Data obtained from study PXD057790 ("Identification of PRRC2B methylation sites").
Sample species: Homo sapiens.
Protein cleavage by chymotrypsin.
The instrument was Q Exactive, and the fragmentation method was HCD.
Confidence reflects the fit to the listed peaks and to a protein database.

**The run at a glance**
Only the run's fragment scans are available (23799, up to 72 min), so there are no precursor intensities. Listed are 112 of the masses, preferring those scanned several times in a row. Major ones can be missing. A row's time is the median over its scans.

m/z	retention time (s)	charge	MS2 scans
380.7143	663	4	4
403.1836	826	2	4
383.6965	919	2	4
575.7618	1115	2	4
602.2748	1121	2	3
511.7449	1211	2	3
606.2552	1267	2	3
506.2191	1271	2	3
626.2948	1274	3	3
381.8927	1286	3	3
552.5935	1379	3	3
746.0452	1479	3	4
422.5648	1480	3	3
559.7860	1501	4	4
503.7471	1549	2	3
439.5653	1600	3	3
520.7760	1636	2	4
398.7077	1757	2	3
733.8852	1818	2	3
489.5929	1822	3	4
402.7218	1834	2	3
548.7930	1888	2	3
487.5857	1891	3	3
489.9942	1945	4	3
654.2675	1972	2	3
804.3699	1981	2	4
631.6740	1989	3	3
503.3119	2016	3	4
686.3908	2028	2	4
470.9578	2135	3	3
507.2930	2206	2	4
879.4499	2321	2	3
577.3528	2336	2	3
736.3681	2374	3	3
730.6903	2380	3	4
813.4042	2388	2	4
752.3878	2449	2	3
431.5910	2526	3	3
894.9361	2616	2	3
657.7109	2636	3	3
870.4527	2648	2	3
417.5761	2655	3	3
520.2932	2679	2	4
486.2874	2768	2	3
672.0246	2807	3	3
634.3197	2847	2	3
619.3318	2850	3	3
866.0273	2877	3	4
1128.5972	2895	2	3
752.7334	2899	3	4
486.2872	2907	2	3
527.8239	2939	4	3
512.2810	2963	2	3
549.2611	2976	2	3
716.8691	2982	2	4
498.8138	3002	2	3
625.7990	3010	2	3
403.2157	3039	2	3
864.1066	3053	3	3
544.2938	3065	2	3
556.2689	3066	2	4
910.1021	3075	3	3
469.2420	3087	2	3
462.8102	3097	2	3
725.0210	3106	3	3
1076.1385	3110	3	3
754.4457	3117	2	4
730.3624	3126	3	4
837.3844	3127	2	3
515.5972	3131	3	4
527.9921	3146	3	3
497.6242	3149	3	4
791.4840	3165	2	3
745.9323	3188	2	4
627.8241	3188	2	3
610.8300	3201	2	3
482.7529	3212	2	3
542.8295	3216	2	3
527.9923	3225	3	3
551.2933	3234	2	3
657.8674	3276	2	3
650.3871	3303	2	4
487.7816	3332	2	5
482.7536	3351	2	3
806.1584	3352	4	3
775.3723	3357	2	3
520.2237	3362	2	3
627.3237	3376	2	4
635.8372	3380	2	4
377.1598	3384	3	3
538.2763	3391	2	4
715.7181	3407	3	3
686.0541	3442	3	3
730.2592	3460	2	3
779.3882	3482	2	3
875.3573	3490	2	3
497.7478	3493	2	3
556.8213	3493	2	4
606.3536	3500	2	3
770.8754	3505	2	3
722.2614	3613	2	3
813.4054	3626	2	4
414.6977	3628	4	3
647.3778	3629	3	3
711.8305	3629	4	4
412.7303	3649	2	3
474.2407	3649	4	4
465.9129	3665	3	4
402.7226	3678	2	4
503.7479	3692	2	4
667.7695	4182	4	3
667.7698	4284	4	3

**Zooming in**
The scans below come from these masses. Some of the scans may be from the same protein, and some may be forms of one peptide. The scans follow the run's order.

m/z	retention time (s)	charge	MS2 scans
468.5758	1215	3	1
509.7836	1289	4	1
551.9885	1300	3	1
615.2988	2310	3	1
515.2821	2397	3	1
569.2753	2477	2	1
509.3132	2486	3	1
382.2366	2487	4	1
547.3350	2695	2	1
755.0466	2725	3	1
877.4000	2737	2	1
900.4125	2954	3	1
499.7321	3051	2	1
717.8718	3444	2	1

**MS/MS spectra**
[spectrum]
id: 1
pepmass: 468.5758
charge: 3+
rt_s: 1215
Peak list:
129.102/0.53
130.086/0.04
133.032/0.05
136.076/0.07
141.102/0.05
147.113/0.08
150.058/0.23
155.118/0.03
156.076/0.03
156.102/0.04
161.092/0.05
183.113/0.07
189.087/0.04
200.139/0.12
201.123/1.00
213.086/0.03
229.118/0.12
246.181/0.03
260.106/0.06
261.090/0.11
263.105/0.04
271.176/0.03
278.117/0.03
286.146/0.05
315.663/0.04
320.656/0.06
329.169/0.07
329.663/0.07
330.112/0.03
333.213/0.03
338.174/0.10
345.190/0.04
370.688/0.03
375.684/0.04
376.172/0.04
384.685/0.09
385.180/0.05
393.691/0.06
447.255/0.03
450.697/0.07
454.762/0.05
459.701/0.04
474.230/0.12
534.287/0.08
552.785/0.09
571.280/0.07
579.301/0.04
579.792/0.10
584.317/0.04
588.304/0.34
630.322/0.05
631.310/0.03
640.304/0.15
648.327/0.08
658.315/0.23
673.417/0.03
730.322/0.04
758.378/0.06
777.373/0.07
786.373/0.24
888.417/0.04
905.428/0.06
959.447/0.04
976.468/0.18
First choice: DLAKAQENSNSVK
Confidence: secure
Ion assignments: 201.123 (a2) | 129.102 (y1-H2O) | 588.304 (y11^2+) | 976.468 (y9) | 229.118 (b2) | 200.139 (AK internal) | 579.792 (y11-NH3^2+) | 552.785 (y10^2+) | 648.327 (y6) | 534.287 (y5) | 147.113 (y1) | 777.373 (y7) | 905.428 (y8) | 630.322 (y6-H2O) | 130.086 (y1-NH3) | 579.301 (y11-H2O^2+) | 315.663 (y6-H2O^2+) | 959.447 (y9-NH3) | 271.176 (AKA internal) | 333.213 (y3) | 246.181 (y2) | 447.255 (y4) | 631.310 (y6-NH3)

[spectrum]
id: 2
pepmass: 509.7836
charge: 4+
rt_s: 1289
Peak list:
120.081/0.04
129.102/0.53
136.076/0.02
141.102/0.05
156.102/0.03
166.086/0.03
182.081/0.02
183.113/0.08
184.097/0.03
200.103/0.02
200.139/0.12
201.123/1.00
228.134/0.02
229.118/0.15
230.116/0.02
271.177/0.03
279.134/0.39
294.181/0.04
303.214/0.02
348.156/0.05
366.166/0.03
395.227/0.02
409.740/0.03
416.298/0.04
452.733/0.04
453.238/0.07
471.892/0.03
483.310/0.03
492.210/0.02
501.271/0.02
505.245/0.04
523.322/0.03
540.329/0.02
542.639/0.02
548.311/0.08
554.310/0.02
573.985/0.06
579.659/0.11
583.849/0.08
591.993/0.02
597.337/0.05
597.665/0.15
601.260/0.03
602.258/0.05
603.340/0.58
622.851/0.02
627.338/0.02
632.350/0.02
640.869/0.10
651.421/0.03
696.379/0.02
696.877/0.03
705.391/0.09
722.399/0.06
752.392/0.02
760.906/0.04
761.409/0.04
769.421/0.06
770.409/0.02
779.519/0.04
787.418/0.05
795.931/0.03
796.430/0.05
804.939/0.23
First choice: DLAKAQENSNSVKKKTKF
Confidence: secure
Ion assignments: 201.123 (a2) | 603.340 (y16^3+) | 804.939 (y14^2+) | 229.118 (b2) | 200.139 (AK internal) | 579.659 (y15^3+) | 640.869 (y11^2+) | 705.391 (y12^2+) | 583.849 (y10^2+) | 769.421 (y13^2+) | 796.430 (y14-NH3^2+) | 120.081 (imm. F) | 761.409 (y13-NH3^2+ 13C) | 760.906 (y13-NH3^2+) | 779.519 (y6) | 294.181 (y2) | 651.421 (y5) | 166.086 (y1) | 795.931 (y14-H2O^2+) | 483.310 (y8^2+) | 696.877 (y12-NH3^2+) | 523.322 (y4) | 271.177 (AKA internal) | 540.329 (y9^2+) | 632.350 (y11-NH3^2+) | 200.103 (AQ internal) | 696.379 (y12-H2O^2+) | 395.227 (y3)

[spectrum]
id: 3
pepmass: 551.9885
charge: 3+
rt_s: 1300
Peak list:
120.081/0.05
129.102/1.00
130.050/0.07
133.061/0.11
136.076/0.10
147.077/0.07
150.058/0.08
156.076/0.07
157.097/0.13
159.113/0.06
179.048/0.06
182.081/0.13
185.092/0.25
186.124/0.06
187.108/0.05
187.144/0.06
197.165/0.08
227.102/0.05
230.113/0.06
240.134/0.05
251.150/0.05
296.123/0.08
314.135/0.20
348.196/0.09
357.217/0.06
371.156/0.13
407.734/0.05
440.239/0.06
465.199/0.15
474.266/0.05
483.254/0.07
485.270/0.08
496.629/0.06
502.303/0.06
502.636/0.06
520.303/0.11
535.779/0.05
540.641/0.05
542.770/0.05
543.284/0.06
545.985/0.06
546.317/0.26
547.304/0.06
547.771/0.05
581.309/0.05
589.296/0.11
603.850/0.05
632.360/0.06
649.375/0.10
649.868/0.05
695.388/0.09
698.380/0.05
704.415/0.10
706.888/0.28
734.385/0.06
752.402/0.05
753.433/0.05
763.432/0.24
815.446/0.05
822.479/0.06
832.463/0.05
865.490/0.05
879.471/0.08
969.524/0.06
First choice: KLDSKIHQGAKKGLM
Confidence: secure
Ion assignments: 706.888 (y13^2+) | 546.317 (precursor-NH3^3+) | 763.432 (y14^2+) | 649.375 (y12^2+) | 704.415 (y7) | 485.270 (y9^2+) | 150.058 (y1) | 357.217 (b3) | 545.985 (precursor-H2O^3+) | 969.524 (y9) | 822.479 (b7) | 815.446 (y8-NH3) | 698.380 (y13-NH3^2+) | 832.463 (y8) | 603.850 (b11^2+)

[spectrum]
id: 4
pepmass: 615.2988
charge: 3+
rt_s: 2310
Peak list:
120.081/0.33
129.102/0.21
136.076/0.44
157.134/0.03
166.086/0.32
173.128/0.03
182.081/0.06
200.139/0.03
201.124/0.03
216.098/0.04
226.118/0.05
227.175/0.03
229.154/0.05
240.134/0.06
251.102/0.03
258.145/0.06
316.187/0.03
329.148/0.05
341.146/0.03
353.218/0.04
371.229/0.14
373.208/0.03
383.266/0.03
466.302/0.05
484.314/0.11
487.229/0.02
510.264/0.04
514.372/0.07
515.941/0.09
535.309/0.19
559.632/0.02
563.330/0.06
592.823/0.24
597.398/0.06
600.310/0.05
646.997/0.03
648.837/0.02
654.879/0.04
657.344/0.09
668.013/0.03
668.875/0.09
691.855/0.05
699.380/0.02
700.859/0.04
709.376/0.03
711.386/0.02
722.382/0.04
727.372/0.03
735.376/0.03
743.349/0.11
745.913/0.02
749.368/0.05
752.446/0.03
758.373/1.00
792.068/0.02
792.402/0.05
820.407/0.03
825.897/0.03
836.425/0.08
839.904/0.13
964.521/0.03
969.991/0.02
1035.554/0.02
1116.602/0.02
First choice: SIRRTQVIDDESDYF
Confidence: secure
Ion assignments: 758.373 (b13^2+) | 136.076 (imm. Y) | 120.081 (imm. F) | 166.086 (y1) | 592.823 (b10^2+) | 535.309 (b9^2+) | 839.904 (b14^2+) | 657.344 (b11^2+) | 329.148 (y2) | 749.368 (b13-H2O^2+) | 691.855 (b12-H2O^2+) | 700.859 (b12^2+) | 173.128 (a2) | 201.124 (b2)

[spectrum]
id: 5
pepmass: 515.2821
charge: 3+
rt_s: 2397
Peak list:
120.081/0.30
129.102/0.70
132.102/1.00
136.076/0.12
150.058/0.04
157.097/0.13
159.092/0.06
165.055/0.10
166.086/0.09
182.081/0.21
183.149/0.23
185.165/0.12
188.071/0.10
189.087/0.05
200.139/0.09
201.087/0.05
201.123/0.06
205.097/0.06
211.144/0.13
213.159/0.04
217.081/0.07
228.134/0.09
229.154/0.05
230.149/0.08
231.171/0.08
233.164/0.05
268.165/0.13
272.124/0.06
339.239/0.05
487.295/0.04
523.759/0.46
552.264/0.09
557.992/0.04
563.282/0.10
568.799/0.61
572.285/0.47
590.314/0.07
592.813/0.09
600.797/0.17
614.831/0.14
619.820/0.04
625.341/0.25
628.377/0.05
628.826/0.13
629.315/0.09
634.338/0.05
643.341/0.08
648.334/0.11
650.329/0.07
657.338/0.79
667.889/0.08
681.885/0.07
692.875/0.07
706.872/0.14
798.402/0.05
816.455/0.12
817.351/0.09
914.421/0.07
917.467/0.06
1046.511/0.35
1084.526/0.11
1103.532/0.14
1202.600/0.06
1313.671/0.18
First choice: TKLDRSSEEPLGVL
Confidence: secure
Ion assignments: 132.102 (y1) | 657.338 (b12^2+) | 129.102 (GV-CO internal) | 572.285 (b10^2+) | 523.759 (b9^2+) | 1046.511 (b9) | 183.149 (PL-CO internal) | 1313.671 (b12) | 706.872 (b13^2+) | 211.144 (PL internal) | 628.826 (b11^2+) | 268.165 (PLG internal) | 157.097 (GV internal) | 648.334 (b12-H2O^2+) | 563.282 (b10-H2O^2+) | 231.171 (y2) | 230.149 (b2) | 217.081 (SE internal) | 917.467 (b8) | 189.087 (SE-CO internal) | 619.820 (b11-H2O^2+) | 213.159 (y2-H2O)

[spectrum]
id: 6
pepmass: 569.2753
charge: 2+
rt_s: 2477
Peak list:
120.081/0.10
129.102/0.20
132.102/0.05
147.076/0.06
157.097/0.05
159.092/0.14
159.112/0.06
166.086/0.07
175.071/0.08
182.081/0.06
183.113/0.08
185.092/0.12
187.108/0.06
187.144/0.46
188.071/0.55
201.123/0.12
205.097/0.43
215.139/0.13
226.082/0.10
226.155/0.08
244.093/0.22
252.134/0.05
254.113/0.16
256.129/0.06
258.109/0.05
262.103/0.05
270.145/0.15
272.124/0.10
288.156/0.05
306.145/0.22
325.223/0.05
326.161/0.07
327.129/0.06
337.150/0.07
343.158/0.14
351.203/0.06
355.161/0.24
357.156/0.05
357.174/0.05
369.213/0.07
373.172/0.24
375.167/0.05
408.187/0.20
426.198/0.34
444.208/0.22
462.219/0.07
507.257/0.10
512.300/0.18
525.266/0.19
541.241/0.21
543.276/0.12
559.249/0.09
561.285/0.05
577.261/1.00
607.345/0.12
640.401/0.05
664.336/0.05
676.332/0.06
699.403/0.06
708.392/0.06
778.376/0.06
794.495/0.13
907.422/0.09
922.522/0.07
First choice: SSSVTVPSSTW
Confidence: secure
Ion assignments: 577.261 (y5) | 205.097 (y1) | 373.172 (PSST internal) | 444.208 (b5-H2O) | 244.093 (b3-H2O) | 306.145 (y2) | 254.113 (PSS-H2O internal) | 270.145 (SVT-H2O internal) | 159.092 (imm. W) | 343.158 (b4-H2O) | 543.276 (b6-H2O) | 272.124 (PSS internal) | 559.249 (y5-H2O) | 175.071 (b2) | 462.219 (b5) | 676.332 (y6) | 147.076 (a2) | 561.285 (b6) | 262.103 (b3) | 288.156 (SVT internal) | 375.167 (y3-H2O)

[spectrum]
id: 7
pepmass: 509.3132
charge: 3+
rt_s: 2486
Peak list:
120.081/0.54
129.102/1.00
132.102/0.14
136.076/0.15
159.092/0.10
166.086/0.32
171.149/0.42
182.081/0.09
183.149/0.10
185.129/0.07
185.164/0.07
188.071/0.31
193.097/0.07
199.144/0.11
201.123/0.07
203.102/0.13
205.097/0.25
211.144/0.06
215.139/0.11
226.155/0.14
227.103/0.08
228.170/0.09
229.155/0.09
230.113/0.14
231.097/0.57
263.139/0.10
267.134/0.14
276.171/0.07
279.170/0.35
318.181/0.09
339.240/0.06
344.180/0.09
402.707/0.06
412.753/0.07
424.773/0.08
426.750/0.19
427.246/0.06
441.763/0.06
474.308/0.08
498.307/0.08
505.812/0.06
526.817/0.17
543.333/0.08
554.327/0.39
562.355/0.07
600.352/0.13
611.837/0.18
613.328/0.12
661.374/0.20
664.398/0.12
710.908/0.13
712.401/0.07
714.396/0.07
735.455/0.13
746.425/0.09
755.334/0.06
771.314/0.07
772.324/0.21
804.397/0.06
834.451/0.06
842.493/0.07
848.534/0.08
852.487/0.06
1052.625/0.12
First choice: VVKFPIKGNPKIW
Confidence: secure
Ion assignments: 120.081 (imm. F) | 171.149 (a2) | 205.097 (y1) | 526.817 (y9^2+) | 600.352 (y10^2+) | 664.398 (y11^2+) | 1052.625 (y9) | 199.144 (b2) | 159.092 (imm. W) | 318.181 (y2) | 474.308 (b4) | 543.333 (y4) | 714.396 (y6) | 842.493 (y7) | 339.240 (PIK internal)

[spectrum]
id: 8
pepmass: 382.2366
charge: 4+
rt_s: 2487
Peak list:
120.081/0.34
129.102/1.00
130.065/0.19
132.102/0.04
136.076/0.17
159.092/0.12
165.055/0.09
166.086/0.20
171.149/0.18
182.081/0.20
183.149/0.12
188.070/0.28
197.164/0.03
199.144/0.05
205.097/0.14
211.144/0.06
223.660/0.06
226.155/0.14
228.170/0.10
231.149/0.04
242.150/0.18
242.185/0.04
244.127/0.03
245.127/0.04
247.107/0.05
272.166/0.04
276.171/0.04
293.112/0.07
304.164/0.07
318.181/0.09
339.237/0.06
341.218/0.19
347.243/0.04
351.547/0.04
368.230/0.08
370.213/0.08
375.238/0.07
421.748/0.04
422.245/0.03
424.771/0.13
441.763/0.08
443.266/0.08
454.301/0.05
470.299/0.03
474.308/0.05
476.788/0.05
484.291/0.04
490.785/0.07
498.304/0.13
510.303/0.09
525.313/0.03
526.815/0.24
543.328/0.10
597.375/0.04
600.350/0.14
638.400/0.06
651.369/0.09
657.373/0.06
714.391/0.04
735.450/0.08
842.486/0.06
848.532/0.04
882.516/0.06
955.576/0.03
The same neutral mass as scan 7, at another charge and at about the same time. Recurring here: scan 7's b4, y1, y2, y4, y6, y7, y9^2+ and y10^2+.
First choice: VVKFPIKGNPKIW
Confidence: secure
Ion assignments: 120.081 (imm. F) | 526.815 (y9^2+) | 171.149 (a2) | 600.350 (y10^2+) | 205.097 (y1) | 159.092 (imm. W) | 543.328 (y4) | 318.181 (y2) | 510.303 (PIKGN internal) | 443.266 (y11^3+) | 375.238 (VKF internal) | 842.486 (y7) | 339.237 (PIK internal) | 657.373 (y5) | 474.308 (b4) | 199.144 (b2) | 421.748 (y7^2+) | 272.166 (y4^2+) | 714.391 (y6) | 351.547 (y9^3+) | 955.576 (y8)

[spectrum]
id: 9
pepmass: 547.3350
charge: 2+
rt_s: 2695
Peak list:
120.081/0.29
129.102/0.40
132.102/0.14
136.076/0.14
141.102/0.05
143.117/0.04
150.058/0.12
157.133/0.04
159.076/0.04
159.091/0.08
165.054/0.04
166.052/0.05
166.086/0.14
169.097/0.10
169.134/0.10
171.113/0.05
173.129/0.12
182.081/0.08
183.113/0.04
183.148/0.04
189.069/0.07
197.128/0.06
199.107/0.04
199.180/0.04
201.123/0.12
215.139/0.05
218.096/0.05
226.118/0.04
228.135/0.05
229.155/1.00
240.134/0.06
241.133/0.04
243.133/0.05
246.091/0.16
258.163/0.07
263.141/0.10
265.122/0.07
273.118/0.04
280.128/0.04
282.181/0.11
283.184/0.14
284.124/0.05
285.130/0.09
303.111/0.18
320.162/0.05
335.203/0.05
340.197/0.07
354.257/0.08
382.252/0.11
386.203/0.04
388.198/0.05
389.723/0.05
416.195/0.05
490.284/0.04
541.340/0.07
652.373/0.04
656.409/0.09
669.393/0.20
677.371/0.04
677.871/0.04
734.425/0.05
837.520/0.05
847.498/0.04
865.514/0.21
First choice: KELGIQPVPL
Confidence: probable
Ion assignments: 229.155 (y2) | 865.514 (b8) | 669.393 (b6) | 132.102 (y1) | 541.340 (b5) | 240.134 (b2-H2O) | 837.520 (a8) | 335.203 (b6^2+) | 652.373 (b6-NH3) | 847.498 (b8-H2O)

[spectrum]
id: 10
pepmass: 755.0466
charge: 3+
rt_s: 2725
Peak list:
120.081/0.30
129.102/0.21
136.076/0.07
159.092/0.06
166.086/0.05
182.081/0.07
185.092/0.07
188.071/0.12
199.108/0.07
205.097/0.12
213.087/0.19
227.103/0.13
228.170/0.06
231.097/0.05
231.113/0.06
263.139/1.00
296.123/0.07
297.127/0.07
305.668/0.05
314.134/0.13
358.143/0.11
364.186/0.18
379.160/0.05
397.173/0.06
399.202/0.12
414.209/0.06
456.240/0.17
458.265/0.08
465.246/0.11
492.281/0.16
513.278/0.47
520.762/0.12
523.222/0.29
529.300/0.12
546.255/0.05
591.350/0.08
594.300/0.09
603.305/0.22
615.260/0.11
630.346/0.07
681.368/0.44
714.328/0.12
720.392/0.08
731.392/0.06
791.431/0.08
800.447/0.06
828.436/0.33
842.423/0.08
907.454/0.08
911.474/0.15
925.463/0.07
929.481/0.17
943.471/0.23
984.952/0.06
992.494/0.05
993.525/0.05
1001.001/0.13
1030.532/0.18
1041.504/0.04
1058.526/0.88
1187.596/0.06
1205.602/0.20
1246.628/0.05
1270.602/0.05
First choice: RQEVPAFTEPDTTAEVKTPF
Confidence: secure
Ion assignments: 263.139 (y2) | 1058.526 (b9) | 513.278 (b4) | 681.368 (b6) | 828.436 (b7) | 120.081 (imm. F) | 603.305 (y11^2+) | 1205.602 (y11) | 213.087 (PD internal) | 364.186 (y3) | 1030.532 (a9) | 456.240 (b8-H2O^2+) | 929.481 (b8) | 492.281 (y4) | 911.474 (b8-H2O) | 1001.001 (b18^2+) | 314.134 (PDT internal) | 227.103 (EP internal) | 520.762 (b9-H2O^2+) | 615.260 (PDTTAE internal) | 465.246 (b8^2+) | 594.300 (y11-H2O^2+) | 591.350 (y5) | 791.431 (y7) | 720.392 (y6) | 925.463 (y17^2+) | 185.092 (PD-CO internal) | 296.123 (PDT-H2O internal) | 199.108 (TP internal) | 228.170 (VK internal) | 414.209 (b3) | 1187.596 (y11-H2O) | 993.525 (y9) | 305.668 (b5^2+) | 1270.602 (b11) | 231.097 (TE internal) | 992.494 (b18-NH3^2+) | 546.255 (PAFTE internal) | 166.086 (y1) | 1041.504 (b9-NH3)

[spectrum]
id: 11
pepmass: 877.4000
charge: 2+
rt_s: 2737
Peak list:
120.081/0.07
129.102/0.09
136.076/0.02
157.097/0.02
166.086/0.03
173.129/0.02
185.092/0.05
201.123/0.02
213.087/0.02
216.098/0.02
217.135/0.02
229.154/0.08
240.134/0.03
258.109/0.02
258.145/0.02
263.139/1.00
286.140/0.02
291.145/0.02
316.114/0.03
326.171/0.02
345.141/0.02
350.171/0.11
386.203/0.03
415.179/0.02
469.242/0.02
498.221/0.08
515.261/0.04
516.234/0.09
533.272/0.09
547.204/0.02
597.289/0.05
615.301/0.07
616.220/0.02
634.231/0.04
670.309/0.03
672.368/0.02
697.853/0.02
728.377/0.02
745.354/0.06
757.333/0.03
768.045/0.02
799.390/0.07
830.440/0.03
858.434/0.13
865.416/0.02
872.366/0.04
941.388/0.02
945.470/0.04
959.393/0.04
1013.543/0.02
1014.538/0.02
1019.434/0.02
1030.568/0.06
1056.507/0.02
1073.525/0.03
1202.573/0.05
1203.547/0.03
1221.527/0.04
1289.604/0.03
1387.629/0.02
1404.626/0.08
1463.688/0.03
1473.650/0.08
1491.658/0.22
First choice: KEQFPDISQESDSPF
Confidence: secure
Ion assignments: 263.139 (y2) | 1491.658 (b13) | 858.434 (b7) | 350.171 (y3) | 533.272 (b4) | 1404.626 (b12) | 1473.650 (b13-H2O) | 120.081 (imm. F) | 745.354 (b6) | 1202.573 (b10) | 185.092 (SP internal) | 515.261 (b4-H2O) | 1221.527 (y11) | 945.470 (b8) | 1073.525 (b9) | 240.134 (b2-H2O) | 830.440 (a7) | 1289.604 (b11) | 386.203 (b3) | 166.086 (y1) | 670.309 (PDISQE internal) | 345.141 (SQE internal) | 216.098 (SQ internal) | 326.171 (PDI internal) | 213.087 (PD internal) | 258.145 (b2) | 1056.507 (b9-NH3) | 201.123 (IS internal) | 258.109 (EQ internal) | 173.129 (IS-CO internal) | 157.097 (SP-CO internal)

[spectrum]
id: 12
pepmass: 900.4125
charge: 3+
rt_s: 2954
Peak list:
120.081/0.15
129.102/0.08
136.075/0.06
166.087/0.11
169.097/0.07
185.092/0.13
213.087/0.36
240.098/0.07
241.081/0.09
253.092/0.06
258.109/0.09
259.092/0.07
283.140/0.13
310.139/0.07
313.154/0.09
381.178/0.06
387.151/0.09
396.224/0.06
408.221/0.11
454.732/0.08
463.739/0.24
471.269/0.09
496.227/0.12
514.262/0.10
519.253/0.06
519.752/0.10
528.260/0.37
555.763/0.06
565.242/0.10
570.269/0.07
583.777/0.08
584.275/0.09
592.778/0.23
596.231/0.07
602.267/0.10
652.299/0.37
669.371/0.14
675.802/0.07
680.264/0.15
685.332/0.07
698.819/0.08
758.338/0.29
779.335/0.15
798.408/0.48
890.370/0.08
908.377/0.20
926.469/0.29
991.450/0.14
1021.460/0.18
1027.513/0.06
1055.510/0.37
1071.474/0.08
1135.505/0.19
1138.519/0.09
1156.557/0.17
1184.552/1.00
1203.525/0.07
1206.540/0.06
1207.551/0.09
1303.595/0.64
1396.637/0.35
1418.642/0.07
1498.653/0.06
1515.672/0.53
First choice: LGGRSPTEQEEPDPANLEVDHDFF
Confidence: secure
Ion assignments: 1184.552 (b11) | 1303.595 (y11) | 1515.672 (y13) | 798.408 (b8) | 528.260 (b10^2+) | 652.299 (y11^2+) | 1055.510 (b10) | 213.087 (PD internal) | 1396.637 (b13) | 758.338 (y13^2+) | 926.469 (b9) | 463.739 (b9^2+) | 592.778 (b11^2+) | 908.377 (y7) | 1135.505 (y9) | 1021.460 (y8) | 1156.557 (a11) | 120.081 (imm. F) | 779.335 (y6) | 680.264 (y5) | 669.371 (b7) | 283.140 (PAN internal) | 185.092 (SP internal) | 166.087 (y1) | 519.752 (b10-NH3^2+) | 565.242 (y4) | 258.109 (EQ internal) | 387.151 (EQE internal) | 241.081 (EE-H2O internal) | 313.154 (y2) | 584.275 (b11-NH3^2+) | 471.269 (b5) | 1207.551 (y10 13C) | 583.777 (b11-H2O^2+) | 698.819 (b13^2+) | 890.370 (y7-H2O) | 454.732 (b9-H2O^2+) | 259.092 (EE internal) | 169.097 (PA internal) | 1418.642 (y12) | 240.098 (EQ-H2O internal) | 310.139 (PDP internal) | 253.092 (DH internal) | 1206.540 (y10) | 381.178 (PDPA internal) | 396.224 (PANL internal) | 519.253 (b10-H2O^2+) | 1027.513 (a10) | 1498.653 (y13-NH3)

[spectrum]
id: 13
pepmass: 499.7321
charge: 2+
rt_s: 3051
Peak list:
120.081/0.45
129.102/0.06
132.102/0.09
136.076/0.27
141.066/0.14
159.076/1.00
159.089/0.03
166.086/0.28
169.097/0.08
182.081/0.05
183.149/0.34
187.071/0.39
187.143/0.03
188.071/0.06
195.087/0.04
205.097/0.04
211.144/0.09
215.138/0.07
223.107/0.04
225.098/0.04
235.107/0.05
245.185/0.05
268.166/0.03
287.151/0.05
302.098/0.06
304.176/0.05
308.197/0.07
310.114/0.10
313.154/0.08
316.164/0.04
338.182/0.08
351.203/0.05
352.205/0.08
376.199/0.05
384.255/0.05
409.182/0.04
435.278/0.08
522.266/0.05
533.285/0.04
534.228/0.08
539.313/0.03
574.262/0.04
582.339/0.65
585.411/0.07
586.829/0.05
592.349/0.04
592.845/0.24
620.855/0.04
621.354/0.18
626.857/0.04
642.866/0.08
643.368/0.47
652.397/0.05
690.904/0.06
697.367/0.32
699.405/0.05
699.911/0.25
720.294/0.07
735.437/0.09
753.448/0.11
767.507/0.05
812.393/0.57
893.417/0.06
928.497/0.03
First choice: DADDFRIF
Confidence: secure
Ion assignments: 159.076 (a2) | 582.339 (y4) | 812.393 (y6) | 120.081 (imm. F) | 187.071 (b2) | 697.367 (y5) | 166.086 (y1) | 534.228 (DDFR internal) | 720.294 (b6) | 302.098 (b3) | 304.176 (FR internal)

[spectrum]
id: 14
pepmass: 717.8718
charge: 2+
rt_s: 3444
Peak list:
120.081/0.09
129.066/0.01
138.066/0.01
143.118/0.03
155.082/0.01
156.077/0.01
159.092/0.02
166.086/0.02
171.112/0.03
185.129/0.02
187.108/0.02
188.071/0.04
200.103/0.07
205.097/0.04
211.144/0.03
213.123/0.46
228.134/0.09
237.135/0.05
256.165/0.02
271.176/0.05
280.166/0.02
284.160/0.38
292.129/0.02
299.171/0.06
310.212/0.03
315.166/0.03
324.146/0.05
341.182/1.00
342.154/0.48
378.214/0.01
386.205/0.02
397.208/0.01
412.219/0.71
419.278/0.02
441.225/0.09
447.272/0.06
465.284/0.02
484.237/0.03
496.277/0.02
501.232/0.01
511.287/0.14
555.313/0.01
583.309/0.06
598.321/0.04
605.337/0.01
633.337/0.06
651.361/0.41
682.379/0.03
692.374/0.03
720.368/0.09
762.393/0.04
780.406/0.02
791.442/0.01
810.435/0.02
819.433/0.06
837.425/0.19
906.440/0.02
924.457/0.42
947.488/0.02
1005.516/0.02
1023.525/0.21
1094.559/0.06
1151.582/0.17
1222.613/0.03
First choice: [+42.0106]-AVAGAVSGEPLVHW
Confidence: secure
Ion assignments: 341.182 (b4) | 412.219 (b5) | 342.154 (y2) | 213.123 (b2) | 924.457 (y8) | 651.361 (y5) | 284.160 (b3) | 1023.525 (y9) | 837.425 (y7) | 1151.582 (y11) | 511.287 (b6) | 228.134 (VAG internal) | 441.225 (y3) | 200.103 (AGA internal) | 299.171 (VAGA internal) | 1094.559 (y10) | 447.272 (PLVH internal) | 324.146 (y2-H2O) | 237.135 (VH internal) | 205.097 (y1) | 762.393 (y6-H2O) | 598.321 (b7) | 310.212 (PLV internal) | 1222.613 (y12) | 315.166 (GAVS internal) | 211.144 (PL internal) | 171.112 (VA internal) | 143.118 (VA-CO internal) | 906.440 (y8-H2O) | 1005.516 (y9-H2O) | 780.406 (y6) | 256.165 (a3) | 185.129 (a2) | 159.092 (imm. W) | 187.108 (VS internal) | 129.066 (AG internal) | 397.208 (GEPL internal)

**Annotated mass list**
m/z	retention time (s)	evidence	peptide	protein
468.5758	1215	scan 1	DLAKAQENSNSVK	TRIP4
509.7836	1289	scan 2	DLAKAQENSNSVKKKTKF	TRIP4
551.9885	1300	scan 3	KLDSKIHQGAKKGLM	TRIP4
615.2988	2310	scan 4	SIRRTQVIDDESDYF	TRIP4
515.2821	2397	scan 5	TKLDRSSEEPLGVL	TRIP4
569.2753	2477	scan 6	SSSVTVPSSTW	-
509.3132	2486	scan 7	VVKFPIKGNPKIW	TRIP4
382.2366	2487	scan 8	VVKFPIKGNPKIW	TRIP4
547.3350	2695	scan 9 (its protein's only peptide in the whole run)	KELGIQPVPL	HERC2P3 (or a close relative) (rests on one peptide)
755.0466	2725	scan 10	RQEVPAFTEPDTTAEVKTPF	TRIP4
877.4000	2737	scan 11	KEQFPDISQESDSPF	TRIP4
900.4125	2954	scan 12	LGGRSPTEQEEPDPANLEVDHDFF	FOXRED1
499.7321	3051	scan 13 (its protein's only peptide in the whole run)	DADDFRIF	RBM42 (rests on one peptide)
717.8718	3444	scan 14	[+42.0106]-AVAGAVSGEPLVHW	TRIP4

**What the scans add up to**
- Scans 1, 2, 3, 4, 5, 7, 8, 10, 11 and 14: 9 peptides of Activating signal cointegrator 1 (TRIP4, Q15650). These scans cover residues 2-15, 112-149, 276-290, 366-379, 523-537 and 548-575 of its 581 residues.